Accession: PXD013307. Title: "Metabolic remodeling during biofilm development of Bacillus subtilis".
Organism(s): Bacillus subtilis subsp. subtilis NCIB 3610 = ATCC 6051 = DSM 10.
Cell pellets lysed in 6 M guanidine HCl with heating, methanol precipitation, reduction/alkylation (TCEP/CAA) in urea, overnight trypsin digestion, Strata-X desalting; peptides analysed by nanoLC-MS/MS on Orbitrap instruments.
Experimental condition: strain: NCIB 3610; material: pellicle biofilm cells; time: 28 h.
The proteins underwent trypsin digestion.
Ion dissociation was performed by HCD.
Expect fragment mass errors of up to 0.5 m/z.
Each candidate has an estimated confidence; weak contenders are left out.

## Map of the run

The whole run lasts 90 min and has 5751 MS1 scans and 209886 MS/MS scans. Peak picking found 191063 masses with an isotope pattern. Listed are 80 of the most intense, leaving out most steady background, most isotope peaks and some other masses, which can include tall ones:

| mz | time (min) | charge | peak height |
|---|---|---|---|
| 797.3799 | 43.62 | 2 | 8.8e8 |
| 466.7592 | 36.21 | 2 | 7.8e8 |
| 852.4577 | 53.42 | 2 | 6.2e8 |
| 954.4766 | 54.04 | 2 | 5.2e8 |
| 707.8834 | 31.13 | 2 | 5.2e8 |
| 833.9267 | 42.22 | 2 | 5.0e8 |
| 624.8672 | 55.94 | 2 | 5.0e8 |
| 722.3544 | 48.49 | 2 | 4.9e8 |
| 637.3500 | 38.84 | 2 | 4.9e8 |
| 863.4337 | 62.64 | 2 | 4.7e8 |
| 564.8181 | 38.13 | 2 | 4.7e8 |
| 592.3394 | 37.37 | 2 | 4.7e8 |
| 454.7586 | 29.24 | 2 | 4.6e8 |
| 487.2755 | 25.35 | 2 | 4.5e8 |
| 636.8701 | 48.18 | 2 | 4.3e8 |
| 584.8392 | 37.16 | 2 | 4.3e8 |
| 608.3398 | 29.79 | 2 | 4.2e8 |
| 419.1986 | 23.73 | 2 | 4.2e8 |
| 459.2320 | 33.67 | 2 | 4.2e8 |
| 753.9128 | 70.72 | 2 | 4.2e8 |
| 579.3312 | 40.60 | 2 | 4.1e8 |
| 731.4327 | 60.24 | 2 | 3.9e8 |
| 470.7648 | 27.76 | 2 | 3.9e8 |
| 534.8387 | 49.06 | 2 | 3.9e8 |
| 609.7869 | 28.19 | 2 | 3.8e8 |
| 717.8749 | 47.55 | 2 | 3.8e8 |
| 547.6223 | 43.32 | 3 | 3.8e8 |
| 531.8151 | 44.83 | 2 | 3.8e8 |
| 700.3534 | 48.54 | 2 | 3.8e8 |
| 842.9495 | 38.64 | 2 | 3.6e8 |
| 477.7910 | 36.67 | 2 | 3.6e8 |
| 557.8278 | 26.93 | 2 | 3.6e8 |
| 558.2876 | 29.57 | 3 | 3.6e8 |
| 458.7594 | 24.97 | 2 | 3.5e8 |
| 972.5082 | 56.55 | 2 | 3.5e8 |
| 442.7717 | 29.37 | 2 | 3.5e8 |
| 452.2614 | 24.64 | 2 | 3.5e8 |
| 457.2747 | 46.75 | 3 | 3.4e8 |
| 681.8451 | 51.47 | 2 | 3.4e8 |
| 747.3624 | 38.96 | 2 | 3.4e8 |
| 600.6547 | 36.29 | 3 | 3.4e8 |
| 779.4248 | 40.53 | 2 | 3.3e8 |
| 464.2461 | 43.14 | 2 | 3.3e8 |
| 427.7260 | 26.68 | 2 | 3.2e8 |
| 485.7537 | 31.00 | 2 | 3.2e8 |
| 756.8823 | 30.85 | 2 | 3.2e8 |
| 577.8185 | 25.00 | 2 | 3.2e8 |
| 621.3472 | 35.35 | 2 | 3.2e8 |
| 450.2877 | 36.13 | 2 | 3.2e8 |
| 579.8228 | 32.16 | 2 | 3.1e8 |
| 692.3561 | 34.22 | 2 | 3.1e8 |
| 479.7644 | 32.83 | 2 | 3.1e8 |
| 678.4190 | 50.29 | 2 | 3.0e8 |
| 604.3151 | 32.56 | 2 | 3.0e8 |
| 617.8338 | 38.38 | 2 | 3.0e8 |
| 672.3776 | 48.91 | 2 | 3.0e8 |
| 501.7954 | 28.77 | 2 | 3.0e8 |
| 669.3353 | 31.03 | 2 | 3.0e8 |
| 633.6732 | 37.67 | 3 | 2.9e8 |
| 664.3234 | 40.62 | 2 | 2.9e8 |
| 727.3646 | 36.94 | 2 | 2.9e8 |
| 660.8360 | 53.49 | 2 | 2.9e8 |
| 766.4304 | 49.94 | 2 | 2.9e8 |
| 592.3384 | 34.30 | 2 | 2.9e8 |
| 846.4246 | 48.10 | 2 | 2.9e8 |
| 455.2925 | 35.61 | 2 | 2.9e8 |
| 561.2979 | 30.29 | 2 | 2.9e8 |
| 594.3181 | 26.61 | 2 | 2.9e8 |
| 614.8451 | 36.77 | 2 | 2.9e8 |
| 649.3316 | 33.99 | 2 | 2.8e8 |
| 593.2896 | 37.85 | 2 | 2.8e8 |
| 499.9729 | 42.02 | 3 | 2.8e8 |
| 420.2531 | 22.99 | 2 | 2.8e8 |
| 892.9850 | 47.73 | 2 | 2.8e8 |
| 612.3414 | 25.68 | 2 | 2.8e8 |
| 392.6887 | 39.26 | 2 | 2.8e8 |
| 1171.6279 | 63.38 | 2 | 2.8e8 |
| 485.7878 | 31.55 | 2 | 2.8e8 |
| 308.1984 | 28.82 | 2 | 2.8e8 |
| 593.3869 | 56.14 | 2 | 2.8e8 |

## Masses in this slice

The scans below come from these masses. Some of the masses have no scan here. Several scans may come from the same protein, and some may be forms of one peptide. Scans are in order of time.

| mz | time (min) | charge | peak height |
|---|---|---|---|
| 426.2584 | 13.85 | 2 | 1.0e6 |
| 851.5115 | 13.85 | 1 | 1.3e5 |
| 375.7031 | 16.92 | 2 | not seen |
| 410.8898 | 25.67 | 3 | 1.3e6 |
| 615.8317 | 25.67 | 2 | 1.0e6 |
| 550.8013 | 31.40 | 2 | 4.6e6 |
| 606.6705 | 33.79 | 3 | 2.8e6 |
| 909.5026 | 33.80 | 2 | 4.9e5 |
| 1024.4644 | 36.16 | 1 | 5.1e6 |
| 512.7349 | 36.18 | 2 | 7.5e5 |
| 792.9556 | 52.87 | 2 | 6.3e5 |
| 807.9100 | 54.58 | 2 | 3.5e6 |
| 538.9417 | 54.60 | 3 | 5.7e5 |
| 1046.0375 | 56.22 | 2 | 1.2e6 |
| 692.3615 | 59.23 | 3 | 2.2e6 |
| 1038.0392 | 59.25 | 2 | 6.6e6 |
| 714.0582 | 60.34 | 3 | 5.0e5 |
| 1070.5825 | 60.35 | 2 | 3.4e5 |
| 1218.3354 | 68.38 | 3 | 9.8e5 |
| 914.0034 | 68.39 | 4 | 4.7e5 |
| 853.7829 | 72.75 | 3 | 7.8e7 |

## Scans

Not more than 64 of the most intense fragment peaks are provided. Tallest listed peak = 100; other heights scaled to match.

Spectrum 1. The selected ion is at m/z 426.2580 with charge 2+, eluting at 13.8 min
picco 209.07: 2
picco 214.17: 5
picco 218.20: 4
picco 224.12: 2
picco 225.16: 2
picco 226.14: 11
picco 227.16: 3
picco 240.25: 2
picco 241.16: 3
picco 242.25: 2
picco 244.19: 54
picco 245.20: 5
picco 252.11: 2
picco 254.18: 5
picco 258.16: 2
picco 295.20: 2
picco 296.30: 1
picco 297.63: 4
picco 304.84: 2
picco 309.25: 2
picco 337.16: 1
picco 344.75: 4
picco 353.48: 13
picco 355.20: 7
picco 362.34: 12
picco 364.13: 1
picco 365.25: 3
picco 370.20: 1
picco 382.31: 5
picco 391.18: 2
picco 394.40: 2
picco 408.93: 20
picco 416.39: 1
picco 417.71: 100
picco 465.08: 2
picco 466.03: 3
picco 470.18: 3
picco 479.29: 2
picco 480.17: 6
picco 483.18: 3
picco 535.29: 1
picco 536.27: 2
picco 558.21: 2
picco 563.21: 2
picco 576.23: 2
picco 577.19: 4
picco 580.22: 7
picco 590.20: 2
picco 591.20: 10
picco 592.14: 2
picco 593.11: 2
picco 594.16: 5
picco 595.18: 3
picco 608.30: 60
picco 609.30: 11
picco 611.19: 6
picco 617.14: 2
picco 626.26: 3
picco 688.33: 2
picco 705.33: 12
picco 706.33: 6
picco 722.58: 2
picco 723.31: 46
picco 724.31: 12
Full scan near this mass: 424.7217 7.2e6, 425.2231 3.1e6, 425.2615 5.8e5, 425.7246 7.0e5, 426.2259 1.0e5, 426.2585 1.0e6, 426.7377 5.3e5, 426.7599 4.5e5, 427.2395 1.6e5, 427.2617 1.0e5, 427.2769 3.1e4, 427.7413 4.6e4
First choice: KPRPEPK
How sure: 99%
Source protein: PTS system glucose-specific EIICBA component (ptsG, P20166)
Ion assignments: b2-NH3+ = 209.07; b2+ = 226.14; y2+ = 244.19; b6++ or y6-H2O++ = 353.48; y3-H2O+ = 355.20; y6++ = 362.34; b3-NH3+ = 365.25; b3+ = 382.31; p-H2O++ = 417.71; y4+ = 470.18; b5-NH3+ = 591.20; b5-NH3+ isotope = 592.14; b5+ = 608.30; y5+ = 626.26; b6+ = 705.33; y6+ = 723.31; y6+ isotope = 724.31

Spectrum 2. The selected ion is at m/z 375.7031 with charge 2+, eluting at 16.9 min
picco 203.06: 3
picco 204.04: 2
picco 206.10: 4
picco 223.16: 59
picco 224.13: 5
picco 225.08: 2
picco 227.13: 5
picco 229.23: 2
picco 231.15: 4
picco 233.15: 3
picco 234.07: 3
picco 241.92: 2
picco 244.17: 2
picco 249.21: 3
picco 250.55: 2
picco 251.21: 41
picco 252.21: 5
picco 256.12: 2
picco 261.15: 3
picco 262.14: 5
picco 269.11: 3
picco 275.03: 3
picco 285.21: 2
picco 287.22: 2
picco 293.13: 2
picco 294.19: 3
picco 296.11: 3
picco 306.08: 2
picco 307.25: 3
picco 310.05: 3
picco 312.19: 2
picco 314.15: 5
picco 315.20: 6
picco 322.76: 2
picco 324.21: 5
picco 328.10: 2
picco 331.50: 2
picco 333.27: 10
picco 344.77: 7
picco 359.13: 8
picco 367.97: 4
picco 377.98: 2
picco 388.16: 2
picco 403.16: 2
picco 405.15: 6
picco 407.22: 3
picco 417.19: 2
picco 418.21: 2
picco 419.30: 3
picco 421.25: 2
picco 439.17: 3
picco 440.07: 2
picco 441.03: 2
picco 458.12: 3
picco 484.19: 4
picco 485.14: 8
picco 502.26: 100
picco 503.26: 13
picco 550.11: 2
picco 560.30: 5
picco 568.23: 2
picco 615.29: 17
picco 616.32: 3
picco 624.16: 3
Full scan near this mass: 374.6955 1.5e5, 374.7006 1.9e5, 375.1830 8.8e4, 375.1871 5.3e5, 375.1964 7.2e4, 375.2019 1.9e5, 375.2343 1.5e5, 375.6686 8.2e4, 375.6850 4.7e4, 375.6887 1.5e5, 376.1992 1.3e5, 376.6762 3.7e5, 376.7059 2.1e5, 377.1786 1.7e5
First choice: none found

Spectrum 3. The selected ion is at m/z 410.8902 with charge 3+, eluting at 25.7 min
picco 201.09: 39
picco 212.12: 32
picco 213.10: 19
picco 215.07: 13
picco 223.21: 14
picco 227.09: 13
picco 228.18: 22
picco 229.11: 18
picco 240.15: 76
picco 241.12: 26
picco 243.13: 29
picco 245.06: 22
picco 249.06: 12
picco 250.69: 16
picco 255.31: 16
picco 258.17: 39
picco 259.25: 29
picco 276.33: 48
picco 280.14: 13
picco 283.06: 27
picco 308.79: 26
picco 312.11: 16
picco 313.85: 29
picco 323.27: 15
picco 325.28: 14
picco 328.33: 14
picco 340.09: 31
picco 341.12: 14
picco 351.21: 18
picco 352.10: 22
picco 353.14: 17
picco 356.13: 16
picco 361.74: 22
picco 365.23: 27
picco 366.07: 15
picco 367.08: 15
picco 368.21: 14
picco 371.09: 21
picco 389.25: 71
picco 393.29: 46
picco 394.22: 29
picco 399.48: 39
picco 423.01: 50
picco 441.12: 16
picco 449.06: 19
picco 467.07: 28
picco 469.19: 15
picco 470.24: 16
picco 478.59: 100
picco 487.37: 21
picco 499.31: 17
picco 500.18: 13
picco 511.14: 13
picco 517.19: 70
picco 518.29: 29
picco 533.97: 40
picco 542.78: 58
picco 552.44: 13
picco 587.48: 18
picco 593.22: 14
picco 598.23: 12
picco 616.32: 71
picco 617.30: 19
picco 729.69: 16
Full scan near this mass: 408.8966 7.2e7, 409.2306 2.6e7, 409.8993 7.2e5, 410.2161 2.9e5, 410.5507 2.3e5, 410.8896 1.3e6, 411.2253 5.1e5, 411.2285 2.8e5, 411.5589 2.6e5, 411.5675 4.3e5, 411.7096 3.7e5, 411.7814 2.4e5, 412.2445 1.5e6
First choice: EQEDIVKIEK
How sure: 99%
Source protein: PTS system glucose-specific EIICBA component (ptsG, P20166)
Ion assignments: b2-H2O+ = 240.15; b2+ = 258.17; y2+ = 276.33; y6++ = 365.23; y3+ = 389.25; y7++ = 423.01; b8++ = 478.59; y8++ = 487.37; y4+ = 517.19; y4+ isotope = 518.29; b9++ = 542.78; y5+ = 616.32; y5+ isotope = 617.30

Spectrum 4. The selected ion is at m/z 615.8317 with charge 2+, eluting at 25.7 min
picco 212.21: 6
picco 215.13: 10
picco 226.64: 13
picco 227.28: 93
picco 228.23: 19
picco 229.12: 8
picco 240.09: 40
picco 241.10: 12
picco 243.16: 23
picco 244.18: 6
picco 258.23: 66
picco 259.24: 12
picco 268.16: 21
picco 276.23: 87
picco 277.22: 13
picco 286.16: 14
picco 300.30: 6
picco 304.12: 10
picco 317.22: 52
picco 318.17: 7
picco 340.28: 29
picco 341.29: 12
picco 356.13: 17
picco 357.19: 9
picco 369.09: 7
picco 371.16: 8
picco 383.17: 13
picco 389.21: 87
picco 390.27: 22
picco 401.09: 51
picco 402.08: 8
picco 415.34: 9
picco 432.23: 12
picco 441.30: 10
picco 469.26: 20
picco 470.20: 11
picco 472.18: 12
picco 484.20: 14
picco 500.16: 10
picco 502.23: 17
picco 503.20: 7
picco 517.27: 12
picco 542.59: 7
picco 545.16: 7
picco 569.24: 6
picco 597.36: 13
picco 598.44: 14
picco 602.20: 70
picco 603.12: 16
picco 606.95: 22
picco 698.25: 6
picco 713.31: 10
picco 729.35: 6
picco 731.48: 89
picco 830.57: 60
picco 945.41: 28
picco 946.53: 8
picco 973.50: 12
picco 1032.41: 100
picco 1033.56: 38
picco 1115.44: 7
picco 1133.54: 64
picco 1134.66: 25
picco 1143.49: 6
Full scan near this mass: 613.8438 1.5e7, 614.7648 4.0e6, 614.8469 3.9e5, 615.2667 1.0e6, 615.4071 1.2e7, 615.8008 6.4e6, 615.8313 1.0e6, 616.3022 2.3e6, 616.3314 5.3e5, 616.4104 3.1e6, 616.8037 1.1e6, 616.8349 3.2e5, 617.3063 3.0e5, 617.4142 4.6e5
The same neutral mass as scan 3, in a different charge state and at about the same time. Shared peaks include that scan's b2+, y2+, y3+ and y4+.
First choice: EQEDIVKIEK
How sure: 99%
Source protein: PTS system glucose-specific EIICBA component (ptsG, P20166)
Ion assignments: b2-H2O+ = 240.09; b2+ = 258.23; y2+ = 276.23; b3-H2O+ = 369.09; y3-H2O+ = 371.16; y3+ = 389.21; y3+ isotope = 390.27; b4-H2O+ = 484.20; b4+ = 502.23; b4+ isotope = 503.20; y4+ = 517.27; b5-H2O+ = 597.36; y5-H2O+ or b5-NH3+ = 598.44; p-H2O++ = 606.95; y6+ = 729.35; y8+ = 973.50

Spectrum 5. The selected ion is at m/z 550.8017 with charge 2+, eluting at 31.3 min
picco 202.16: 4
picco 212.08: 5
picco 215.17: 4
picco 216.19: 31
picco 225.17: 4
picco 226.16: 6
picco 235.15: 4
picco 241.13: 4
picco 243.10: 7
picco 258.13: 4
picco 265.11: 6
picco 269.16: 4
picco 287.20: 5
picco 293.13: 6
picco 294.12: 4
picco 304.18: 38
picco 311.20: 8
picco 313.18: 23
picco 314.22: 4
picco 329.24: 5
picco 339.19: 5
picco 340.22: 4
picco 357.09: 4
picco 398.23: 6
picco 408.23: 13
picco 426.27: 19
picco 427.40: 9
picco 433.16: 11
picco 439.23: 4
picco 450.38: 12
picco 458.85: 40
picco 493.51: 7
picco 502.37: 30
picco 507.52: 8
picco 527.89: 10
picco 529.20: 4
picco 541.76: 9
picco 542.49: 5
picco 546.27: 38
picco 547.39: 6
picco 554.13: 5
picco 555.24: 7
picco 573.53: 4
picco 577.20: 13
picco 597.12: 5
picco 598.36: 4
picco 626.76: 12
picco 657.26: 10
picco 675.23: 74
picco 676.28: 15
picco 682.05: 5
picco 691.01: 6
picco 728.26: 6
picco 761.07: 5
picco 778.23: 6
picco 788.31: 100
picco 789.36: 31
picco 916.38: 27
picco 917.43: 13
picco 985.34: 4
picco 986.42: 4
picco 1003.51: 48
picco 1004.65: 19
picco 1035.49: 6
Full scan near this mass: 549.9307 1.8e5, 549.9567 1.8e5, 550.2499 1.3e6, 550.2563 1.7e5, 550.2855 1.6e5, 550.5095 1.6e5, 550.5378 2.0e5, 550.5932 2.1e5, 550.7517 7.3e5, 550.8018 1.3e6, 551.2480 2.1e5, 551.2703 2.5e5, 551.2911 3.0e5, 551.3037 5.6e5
First choice: ISELPKEER
How sure: 35%
Source protein: B-propionyl-CoA carboxylase (fenP, Q9L7W0), if the peptide is right
Ion assignments: y2-NH3+ = 287.20; y2+ = 304.18; b3-NH3+ = 313.18; y3+ = 433.16; p-H2O++ = 541.76

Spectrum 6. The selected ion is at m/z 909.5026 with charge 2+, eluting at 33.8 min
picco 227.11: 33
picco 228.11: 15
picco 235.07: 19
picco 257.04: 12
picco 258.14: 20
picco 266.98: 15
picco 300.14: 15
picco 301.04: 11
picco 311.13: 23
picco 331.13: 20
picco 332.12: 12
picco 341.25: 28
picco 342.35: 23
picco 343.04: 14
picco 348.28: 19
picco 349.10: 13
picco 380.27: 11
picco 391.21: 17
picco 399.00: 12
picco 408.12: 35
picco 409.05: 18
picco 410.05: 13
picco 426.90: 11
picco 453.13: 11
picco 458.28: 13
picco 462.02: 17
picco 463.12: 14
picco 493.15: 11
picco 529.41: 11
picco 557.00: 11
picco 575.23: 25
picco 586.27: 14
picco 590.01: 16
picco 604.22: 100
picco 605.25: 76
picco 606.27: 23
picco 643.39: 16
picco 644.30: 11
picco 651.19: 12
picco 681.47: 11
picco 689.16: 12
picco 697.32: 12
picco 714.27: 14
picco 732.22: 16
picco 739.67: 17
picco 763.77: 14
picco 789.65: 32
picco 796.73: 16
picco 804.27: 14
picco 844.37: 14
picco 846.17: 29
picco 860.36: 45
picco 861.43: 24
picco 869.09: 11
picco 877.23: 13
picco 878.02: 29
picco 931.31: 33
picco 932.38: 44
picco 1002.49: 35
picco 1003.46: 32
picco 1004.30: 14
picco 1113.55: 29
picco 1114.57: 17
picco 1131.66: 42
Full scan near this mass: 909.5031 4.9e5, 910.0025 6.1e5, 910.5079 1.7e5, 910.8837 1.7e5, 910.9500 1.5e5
First choice: IINSM[+15.9949]LQAAAGKPVNFK
How sure: 99%
Source protein: Global transcriptional regulator CodY (codY, P39779)
Ion assignments: b2+ = 227.11; b3+ = 341.25; y3+ = 408.12; b5+ = 575.23; y5-H2O+ = 586.27; y5+ = 604.22; y6+ = 732.22; y8+ = 860.36; y8+ isotope = 861.43; y9+ = 931.31; y10+ = 1002.49; y11-NH3+ = 1113.55; y11-NH3+ isotope = 1114.57

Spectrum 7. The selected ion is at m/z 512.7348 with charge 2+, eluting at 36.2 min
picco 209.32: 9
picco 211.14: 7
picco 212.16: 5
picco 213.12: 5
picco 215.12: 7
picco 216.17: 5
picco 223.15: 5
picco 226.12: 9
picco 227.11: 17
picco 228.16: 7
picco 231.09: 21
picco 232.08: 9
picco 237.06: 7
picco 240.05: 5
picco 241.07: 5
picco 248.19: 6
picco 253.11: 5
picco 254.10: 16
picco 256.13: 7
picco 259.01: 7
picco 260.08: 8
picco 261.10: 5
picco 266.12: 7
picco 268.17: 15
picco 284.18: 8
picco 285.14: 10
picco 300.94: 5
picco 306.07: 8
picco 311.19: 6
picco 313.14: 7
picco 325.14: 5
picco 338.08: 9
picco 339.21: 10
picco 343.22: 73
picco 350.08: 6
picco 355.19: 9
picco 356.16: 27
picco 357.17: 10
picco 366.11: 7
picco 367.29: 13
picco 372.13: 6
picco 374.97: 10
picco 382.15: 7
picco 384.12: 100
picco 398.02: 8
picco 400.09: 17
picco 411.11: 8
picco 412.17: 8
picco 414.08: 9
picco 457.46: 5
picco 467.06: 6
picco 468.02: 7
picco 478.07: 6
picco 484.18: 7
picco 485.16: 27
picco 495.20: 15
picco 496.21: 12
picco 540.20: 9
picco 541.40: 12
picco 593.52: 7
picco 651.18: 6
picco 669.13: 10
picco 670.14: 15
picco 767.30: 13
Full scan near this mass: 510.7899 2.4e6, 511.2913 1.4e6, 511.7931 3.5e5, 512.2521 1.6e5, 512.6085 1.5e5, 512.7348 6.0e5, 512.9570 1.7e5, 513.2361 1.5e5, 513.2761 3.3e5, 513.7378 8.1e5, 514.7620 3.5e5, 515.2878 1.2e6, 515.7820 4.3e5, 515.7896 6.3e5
First choice: [-17.0265]-QFPEEYTK
How sure: 98%
Source protein: Global transcriptional regulator CodY (codY, P39779)
Ion assignments: a2+ or y2-NH3+ = 231.09; b2-H2O+ = 241.07; y2+ = 248.19; b2+ = 259.01; b3-H2O+ = 338.08; b3-NH3+ = 339.21; b3+ = 356.16; y6++ = 384.12; y3+ = 411.11; b4-H2O+ = 467.06; b4+ = 485.16; y4+ = 540.20; y5-H2O+ = 651.18; y5+ = 669.13

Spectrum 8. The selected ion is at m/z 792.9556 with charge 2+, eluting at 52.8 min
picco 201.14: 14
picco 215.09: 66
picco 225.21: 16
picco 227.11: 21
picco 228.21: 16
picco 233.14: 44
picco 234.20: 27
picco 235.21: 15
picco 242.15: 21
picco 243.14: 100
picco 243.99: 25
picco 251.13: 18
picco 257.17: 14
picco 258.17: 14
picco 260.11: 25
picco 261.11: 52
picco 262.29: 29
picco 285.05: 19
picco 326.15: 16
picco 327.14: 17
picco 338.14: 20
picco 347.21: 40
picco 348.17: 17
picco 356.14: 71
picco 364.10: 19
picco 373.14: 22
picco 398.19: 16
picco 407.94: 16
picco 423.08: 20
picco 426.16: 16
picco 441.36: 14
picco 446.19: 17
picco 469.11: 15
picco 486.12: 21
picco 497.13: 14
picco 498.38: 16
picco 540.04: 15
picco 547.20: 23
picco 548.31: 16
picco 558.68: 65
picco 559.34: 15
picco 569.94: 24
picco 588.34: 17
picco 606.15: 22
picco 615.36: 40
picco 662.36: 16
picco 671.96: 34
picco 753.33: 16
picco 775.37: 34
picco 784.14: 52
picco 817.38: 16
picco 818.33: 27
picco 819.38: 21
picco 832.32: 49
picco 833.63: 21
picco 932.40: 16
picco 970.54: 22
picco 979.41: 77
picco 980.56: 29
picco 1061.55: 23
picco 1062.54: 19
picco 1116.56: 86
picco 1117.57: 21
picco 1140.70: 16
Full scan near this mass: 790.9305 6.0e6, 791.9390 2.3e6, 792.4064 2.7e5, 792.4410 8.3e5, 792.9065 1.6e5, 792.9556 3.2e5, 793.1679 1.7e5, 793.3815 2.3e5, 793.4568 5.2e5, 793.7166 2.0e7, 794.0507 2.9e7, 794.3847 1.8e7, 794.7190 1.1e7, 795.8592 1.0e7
First choice: EILIHFGIDTVSLK
How sure: 99%
Source protein: PTS system glucose-specific EIICBA component (ptsG, P20166)
Ion assignments: a2+ = 215.09; y2-H2O+ = 242.15; b2+ = 243.14; y2+ = 260.11; b3-H2O+ = 338.14; y3+ = 347.21; b3+ = 356.14; a4+ = 441.36; y4+ = 446.19; b4+ = 469.11; y5+ = 547.20; y10++ = 558.68; b5-H2O+ = 588.34; b5+ = 606.15; y11++ = 615.36; y6+ = 662.36; y12++ = 671.96; b6+ = 753.33; y7+ = 775.37; p-H2O++ = 784.14; y8+ = 832.32; y9+ = 979.41; y9+ isotope = 980.56; y10+ = 1116.56; y10+ isotope = 1117.57

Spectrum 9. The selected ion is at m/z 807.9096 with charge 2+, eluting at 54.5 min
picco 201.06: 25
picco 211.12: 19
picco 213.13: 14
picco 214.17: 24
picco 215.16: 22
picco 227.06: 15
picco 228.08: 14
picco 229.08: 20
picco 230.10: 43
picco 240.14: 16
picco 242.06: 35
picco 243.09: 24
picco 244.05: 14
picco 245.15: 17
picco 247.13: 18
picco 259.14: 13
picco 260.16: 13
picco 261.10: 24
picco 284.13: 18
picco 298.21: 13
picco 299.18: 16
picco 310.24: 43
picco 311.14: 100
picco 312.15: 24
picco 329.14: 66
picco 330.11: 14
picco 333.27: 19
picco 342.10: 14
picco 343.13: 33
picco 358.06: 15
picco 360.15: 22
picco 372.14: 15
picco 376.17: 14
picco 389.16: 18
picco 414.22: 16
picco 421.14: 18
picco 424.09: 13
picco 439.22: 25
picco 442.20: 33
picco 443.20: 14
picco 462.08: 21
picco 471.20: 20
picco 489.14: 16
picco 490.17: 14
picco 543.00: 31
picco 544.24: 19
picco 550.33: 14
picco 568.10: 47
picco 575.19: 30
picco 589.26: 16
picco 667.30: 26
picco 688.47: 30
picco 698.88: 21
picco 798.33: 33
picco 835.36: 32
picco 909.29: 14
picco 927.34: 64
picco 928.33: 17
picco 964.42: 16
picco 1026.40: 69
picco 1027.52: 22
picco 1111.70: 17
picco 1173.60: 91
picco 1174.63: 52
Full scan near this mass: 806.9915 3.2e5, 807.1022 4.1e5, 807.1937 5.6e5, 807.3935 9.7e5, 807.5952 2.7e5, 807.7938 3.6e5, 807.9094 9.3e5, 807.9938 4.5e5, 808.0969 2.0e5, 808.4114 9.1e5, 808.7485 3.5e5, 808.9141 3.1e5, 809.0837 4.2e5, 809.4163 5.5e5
First choice: VTQLFVEMVEEYK
How sure: 99%
Source protein: Pyridoxal 5'-phosphate synthase subunit PdxT (pdxT, P37528)
Ion assignments: b2+ = 201.06; y2+ = 310.24; b3-H2O+ = 311.14; b3+ = 329.14; a4+ = 414.22; y3-H2O+ = 421.14; y3+ = 439.22; b4+ = 442.20; y4+ = 568.10; b5+ = 589.26; y5+ = 667.30; b6+ = 688.47; y6+ = 798.33; y7+ = 927.34; y7+ isotope = 928.33; y8+ = 1026.40; y8+ isotope = 1027.52; y9+ = 1173.60; y9+ isotope = 1174.63

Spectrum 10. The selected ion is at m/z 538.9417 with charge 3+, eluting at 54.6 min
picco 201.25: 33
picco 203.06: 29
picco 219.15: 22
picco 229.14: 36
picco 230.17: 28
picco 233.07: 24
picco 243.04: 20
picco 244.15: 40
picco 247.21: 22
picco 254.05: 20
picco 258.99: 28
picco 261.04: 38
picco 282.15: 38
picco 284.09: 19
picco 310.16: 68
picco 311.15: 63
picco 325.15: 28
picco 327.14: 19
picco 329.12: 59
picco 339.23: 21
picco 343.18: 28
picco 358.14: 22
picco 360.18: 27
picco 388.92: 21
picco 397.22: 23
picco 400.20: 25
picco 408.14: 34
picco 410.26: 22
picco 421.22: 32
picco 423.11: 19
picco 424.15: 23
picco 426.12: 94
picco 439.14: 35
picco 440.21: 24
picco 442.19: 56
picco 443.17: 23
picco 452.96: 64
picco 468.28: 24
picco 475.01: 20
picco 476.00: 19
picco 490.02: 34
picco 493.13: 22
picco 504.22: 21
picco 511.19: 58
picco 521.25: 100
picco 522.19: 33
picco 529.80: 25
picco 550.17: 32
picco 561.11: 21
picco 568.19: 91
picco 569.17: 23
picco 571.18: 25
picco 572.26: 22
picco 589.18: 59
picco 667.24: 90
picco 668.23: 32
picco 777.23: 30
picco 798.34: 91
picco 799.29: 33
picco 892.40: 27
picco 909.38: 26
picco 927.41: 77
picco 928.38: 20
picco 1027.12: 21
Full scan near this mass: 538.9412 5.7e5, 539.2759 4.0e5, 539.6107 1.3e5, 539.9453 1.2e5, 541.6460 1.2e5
Same neutral mass as scan 9, at another charge and at about the same time. Shared peaks include scan 9's b3+, b4+, y2+, y3+, y4+, y5+, y6+ and y7+.
First choice: VTQLFVEMVEEYK
How sure: 99%
Source protein: Pyridoxal 5'-phosphate synthase subunit PdxT (pdxT, P37528)
Ion assignments: y2+ = 310.16; b3+ = 329.12; b4-H2O+ = 424.15; y3+ = 439.14; b4+ = 442.19; b4+ isotope = 443.17; b8++ = 475.01; y4+ = 568.19; y4+ isotope = 569.17; b5-H2O+ = 571.18; b5+ or b10++ = 589.18; y5+ = 667.24; y5+ isotope = 668.23; y6+ = 798.34; y6+ isotope = 799.29; y7-H2O+ = 909.38; y7+ = 927.41; y7+ isotope = 928.38

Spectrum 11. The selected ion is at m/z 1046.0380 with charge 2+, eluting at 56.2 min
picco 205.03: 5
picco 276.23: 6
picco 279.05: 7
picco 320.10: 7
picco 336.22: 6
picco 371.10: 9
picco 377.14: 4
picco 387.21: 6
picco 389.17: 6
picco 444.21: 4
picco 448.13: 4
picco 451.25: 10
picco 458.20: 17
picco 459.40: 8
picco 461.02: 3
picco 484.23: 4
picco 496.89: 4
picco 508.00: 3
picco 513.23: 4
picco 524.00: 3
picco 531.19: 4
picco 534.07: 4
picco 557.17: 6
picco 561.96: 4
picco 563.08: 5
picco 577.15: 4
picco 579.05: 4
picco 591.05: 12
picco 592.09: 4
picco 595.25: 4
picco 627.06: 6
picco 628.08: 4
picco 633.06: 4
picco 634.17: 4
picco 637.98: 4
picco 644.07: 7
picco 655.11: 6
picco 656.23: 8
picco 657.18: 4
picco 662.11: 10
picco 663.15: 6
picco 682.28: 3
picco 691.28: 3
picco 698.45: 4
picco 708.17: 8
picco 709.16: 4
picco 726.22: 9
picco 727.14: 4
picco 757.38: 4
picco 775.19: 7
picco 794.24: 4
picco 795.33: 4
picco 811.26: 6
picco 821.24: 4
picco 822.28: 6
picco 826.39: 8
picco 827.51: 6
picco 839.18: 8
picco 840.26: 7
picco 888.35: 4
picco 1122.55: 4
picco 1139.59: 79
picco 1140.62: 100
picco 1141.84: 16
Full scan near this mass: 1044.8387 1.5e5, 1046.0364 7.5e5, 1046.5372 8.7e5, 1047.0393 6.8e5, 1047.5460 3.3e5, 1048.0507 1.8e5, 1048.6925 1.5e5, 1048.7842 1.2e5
First choice: M[+15.9949]MGDGFAILPSEGIVVSPVR
How sure: 60%
Runners-up: MM[+15.9949]GDGFAILPSEGIVVSPVR (confidence 35%)
Positional isomers that this scan does not fully resolve.
Source protein: PTS system glucose-specific EIICBA component (ptsG, P20166)
Ion assignments, taking the likeliest candidate: b2+ = 279.05; y3+ = 371.10; b4+ = 451.25; y4+ = 458.20; b5+ = 508.00; y5+ = 557.17; b6+ = 655.11; y6+ = 656.23; y6+ isotope = 657.18; b7-H2O+ = 708.17; b7+ = 726.22; b7+ isotope = 727.14; a8+ = 811.26; b8-H2O+ = 821.24; y8+ = 826.39; b8+ = 839.18; y11-NH3+ = 1122.55; y11+ = 1139.59

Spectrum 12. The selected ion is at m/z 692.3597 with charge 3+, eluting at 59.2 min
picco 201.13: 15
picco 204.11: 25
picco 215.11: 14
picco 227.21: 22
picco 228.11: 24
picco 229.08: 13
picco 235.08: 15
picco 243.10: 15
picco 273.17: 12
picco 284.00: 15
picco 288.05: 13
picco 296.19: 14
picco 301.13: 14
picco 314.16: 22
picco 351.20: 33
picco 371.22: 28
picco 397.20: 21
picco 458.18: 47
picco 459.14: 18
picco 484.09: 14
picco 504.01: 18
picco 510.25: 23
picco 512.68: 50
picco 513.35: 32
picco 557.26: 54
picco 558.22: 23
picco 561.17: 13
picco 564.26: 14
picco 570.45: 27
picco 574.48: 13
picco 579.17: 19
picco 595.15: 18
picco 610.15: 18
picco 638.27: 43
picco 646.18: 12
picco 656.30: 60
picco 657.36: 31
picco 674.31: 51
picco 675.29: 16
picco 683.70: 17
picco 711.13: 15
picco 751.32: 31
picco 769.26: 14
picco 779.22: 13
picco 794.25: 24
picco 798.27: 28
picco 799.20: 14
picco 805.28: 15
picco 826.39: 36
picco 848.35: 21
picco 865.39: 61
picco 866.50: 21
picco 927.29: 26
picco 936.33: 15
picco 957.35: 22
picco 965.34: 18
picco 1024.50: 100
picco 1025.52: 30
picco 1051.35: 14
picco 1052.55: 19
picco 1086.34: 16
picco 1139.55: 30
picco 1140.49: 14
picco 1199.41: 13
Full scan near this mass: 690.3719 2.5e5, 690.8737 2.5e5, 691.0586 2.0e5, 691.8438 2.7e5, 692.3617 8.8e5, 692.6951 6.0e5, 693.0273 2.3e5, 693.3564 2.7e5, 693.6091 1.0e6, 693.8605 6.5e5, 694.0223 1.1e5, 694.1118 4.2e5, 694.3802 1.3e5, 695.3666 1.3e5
First choice: MMGDGFAILPSEGIVVSPVR
How sure: 90%
Source protein: PTS system glucose-specific EIICBA component (ptsG, P20166)
Ion assignments: a2+ = 235.08; y3+ = 371.22; y4+ = 458.18; y4+ isotope = 459.14; y5+ = 557.26; y5+ isotope = 558.22; b11++ or y11-H2O++ = 561.17; y11++ = 570.45; y6-H2O+ = 638.27; y6+ = 656.30; y6+ isotope = 657.36; b8-H2O+ = 805.28; y8+ = 826.39; b9+ = 936.33; y11+ = 1139.55; y11+ isotope = 1140.49

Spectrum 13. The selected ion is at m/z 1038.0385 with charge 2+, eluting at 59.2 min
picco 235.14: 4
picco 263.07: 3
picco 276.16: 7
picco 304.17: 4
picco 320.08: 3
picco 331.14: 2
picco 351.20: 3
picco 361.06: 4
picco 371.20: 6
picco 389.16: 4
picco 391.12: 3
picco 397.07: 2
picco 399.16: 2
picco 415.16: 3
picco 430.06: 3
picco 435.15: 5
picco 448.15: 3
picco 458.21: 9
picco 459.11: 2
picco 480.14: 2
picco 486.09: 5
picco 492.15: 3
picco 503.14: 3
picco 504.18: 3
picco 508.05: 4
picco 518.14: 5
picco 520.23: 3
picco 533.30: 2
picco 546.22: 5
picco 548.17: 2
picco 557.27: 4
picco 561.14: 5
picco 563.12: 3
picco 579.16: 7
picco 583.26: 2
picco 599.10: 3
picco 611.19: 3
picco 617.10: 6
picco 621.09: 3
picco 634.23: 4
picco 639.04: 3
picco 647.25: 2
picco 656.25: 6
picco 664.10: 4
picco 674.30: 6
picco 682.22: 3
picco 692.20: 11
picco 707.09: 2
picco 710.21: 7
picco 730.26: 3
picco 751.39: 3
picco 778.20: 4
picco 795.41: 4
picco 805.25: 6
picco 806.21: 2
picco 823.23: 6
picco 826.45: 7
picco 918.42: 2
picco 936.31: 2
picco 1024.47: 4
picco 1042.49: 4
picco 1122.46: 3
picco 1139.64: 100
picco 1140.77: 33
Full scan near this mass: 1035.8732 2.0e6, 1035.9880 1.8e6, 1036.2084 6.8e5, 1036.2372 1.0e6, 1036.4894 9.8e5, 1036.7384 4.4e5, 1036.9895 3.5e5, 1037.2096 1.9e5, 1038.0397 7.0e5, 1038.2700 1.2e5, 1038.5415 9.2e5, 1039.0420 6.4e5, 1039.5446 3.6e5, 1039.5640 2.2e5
The same neutral mass as scan 12, at another charge and at about the same time. Shared peaks include scan 12's b9+, y3+, y4+, y5+, y8+ and y11+.
First choice: MMGDGFAILPSEGIVVSPVR
How sure: 99%
Source protein: PTS system glucose-specific EIICBA component (ptsG, P20166)
Ion assignments: b2+ = 263.07; b3+ = 320.08; y3+ = 371.20; b4+ = 435.15; y4+ = 458.21; y4+ isotope = 459.11; b5+ = 492.15; y5+ = 557.27; a6+ = 611.19; b6-H2O+ = 621.09; a7+ = 682.22; b7-H2O+ = 692.20; b7+ = 710.21; y7-H2O+ = 751.39; b8-H2O+ = 805.25; b8-H2O+ isotope = 806.21; b8+ = 823.23; y8+ = 826.45; b9-H2O+ = 918.42; b9+ = 936.31; y10-H2O+ = 1024.47; y10+ = 1042.49; y11+ = 1139.64; y11+ isotope = 1140.77

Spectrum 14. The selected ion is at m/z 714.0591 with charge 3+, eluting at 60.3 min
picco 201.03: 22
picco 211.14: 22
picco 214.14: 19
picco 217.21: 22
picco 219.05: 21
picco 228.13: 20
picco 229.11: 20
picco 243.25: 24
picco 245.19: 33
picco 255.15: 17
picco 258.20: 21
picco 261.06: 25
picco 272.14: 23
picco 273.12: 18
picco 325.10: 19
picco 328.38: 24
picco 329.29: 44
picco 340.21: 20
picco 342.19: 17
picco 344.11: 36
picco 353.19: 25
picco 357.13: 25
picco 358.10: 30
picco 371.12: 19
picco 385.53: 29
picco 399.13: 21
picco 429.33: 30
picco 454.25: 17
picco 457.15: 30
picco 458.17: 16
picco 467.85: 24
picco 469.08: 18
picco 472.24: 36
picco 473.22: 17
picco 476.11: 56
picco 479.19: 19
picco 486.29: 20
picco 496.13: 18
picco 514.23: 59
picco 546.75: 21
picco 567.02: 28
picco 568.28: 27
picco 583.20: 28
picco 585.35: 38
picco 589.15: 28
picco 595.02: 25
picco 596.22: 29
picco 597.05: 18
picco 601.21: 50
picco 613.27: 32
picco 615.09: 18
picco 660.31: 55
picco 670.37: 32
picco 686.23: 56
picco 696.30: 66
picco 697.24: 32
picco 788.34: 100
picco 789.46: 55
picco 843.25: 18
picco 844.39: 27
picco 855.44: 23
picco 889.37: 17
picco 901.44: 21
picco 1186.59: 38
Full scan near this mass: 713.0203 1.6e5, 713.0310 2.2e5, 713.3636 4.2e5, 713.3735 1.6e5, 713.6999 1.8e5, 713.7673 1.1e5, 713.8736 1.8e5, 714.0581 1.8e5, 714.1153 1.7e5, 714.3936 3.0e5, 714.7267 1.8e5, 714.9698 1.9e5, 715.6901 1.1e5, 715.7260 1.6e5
First choice: QLGASGVLEVGNNIQAIFGPR
How sure: 99%
Source protein: PTS system glucose-specific EIICBA component (ptsG, P20166)
Ion assignments: a2+ = 214.14; y2+ = 272.14; y3+ = 329.29; a4+ = 342.19; b5+ = 457.15; y4+ = 476.11; b6-H2O+ = 496.13; b6+ = 514.23; y5+ = 589.15; b7-NH3+ = 596.22; b7+ = 613.27; y6+ = 660.31; y7+ = 788.34; y7+ isotope = 789.46; b9+ = 855.44; y8+ = 901.44; y11+ = 1186.59

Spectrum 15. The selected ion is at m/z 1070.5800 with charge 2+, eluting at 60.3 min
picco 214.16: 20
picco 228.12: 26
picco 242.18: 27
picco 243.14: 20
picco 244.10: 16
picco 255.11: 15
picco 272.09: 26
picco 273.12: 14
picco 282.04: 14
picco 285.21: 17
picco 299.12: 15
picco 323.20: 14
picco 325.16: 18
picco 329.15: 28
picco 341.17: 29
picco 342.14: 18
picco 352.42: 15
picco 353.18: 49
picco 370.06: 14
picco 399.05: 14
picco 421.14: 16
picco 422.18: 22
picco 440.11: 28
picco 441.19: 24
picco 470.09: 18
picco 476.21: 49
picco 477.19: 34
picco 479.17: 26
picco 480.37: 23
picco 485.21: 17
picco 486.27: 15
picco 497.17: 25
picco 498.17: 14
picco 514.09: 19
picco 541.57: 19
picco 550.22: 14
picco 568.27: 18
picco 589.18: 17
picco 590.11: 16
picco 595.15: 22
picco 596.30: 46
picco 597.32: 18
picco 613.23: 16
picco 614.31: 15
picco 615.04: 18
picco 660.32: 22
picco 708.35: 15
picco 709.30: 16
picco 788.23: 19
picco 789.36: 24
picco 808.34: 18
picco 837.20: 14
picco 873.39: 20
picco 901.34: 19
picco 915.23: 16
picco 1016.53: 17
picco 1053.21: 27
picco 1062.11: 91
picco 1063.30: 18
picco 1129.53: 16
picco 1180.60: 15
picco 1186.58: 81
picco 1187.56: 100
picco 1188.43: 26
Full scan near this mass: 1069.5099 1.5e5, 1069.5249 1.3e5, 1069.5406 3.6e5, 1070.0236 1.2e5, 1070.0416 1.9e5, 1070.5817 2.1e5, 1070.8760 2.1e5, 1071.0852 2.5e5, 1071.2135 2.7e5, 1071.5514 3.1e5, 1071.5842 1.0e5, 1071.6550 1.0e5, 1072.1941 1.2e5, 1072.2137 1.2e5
The same neutral mass as scan 14, in a different charge state and at about the same time. Shared peaks include scan 14's b7+, y2+, y3+, y4+, y5+, y6+, y8+ and y11+.
First choice: QLGASGVLEVGNNIQAIFGPR
How sure: 99%
Source protein: PTS system glucose-specific EIICBA component (ptsG, P20166)
Ion assignments: a2+ = 214.16; b2+ = 242.18; y2-NH3+ = 255.11; y2+ = 272.09; b3-NH3+ = 282.04; b3+ = 299.12; y3+ = 329.15; b4-NH3+ = 353.18; b4+ = 370.06; b5-NH3+ = 440.11; y4+ = 476.21; b6-NH3+ = 497.17; b6+ = 514.09; y5+ = 589.18; b7-NH3+ = 596.30; b7-NH3+ isotope = 597.32; b7+ = 613.23; y6+ = 660.32; b8-H2O+ = 708.35; b8-NH3+ = 709.30; y8+ = 901.34; y10+ = 1129.53; y11+ = 1186.58

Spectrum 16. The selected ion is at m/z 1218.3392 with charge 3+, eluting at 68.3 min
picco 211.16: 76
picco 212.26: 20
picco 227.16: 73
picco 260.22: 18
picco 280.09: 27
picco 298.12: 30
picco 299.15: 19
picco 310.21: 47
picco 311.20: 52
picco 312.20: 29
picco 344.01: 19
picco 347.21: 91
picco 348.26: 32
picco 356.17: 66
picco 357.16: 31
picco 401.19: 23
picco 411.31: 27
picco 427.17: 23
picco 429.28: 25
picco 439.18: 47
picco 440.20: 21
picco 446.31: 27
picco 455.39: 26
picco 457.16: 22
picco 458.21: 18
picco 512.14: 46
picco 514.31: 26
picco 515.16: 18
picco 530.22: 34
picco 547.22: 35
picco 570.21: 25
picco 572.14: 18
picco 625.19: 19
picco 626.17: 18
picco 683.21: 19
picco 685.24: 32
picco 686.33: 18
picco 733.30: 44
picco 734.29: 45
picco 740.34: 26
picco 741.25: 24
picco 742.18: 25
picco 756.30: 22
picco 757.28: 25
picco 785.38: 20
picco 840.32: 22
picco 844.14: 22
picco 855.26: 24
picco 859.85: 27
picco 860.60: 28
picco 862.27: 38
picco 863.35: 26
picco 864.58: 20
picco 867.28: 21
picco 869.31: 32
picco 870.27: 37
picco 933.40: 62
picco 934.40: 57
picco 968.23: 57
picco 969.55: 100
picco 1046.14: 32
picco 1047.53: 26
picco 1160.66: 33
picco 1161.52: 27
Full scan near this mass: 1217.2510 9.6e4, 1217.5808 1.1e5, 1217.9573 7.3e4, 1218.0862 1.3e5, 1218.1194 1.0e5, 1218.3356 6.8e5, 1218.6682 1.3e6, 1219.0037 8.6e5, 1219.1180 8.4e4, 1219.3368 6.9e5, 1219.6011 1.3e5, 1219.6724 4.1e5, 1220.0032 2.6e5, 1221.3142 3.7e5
First choice: LLEVDLDAVKPNVPSLMTPIVFTNLAEGETVSIK
How sure: 90%
Source protein: PTS system glucose-specific EIICBA component (ptsG, P20166)
Ion assignments: b2+ = 227.16; y2+ = 260.22; y3+ = 347.21; b3+ = 356.17; a4+ = 427.17; y4+ = 446.31; y5+ = 547.22; b5+ = 570.21; b6+ = 683.21; y7+ = 733.30; y8+ = 862.27; y8+ isotope = 863.35; b8+ = 869.31; y9+ = 933.40; b9+ or b18++ = 968.23; y11+ = 1160.66; y11+ isotope = 1161.52

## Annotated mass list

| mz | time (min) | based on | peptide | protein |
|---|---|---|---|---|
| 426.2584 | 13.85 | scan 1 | KPRPEPK | ptsG |
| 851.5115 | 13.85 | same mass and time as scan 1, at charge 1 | KPRPEPK | ptsG |
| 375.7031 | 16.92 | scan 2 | unlabelled | - |
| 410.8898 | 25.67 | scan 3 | EQEDIVKIEK | ptsG |
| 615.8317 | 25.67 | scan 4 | EQEDIVKIEK | ptsG |
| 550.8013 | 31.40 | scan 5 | ISELPKEER (only a guess) | fenP, if the peptide is right |
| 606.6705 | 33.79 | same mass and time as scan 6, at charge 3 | IINSM[+15.9949]LQAAAGKPVNFK | codY |
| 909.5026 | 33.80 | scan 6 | IINSM[+15.9949]LQAAAGKPVNFK | codY |
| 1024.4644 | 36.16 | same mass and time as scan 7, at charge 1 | [-17.0265]-QFPEEYTK | codY |
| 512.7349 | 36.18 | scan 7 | [-17.0265]-QFPEEYTK | codY |
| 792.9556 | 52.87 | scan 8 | EILIHFGIDTVSLK | ptsG |
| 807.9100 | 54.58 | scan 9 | VTQLFVEMVEEYK | pdxT |
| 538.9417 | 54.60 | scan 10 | VTQLFVEMVEEYK | pdxT |
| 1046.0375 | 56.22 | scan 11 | M[+15.9949]MGDGFAILPSEGIVVSPVR (site uncertain) | ptsG |
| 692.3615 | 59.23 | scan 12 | MMGDGFAILPSEGIVVSPVR | ptsG |
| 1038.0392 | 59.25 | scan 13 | MMGDGFAILPSEGIVVSPVR | ptsG |
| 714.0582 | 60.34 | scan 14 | QLGASGVLEVGNNIQAIFGPR | ptsG |
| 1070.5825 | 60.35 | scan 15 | QLGASGVLEVGNNIQAIFGPR | ptsG |
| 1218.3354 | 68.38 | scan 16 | LLEVDLDAVKPNVPSLMTPIVFTNLAEGETVSIK | ptsG |
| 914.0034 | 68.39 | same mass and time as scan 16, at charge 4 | LLEVDLDAVKPNVPSLMTPIVFTNLAEGETVSIK | ptsG |
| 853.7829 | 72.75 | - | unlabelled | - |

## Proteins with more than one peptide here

- Scans 1, 3, 4, 8, 11, 12, 13, 14, 15 and 16: 6 peptides of PTS system glucose-specific EIICBA component (ptsG, P20166). These scans cover residues 482-502, 518-524, 575-594, 616-629, 649-682 and 690-699 of its 699 residues.
- Scans 6 and 7: 2 peptides of Global transcriptional regulator CodY (codY, P39779). These scans cover residues 9-25 and 70-77 of its 259 residues.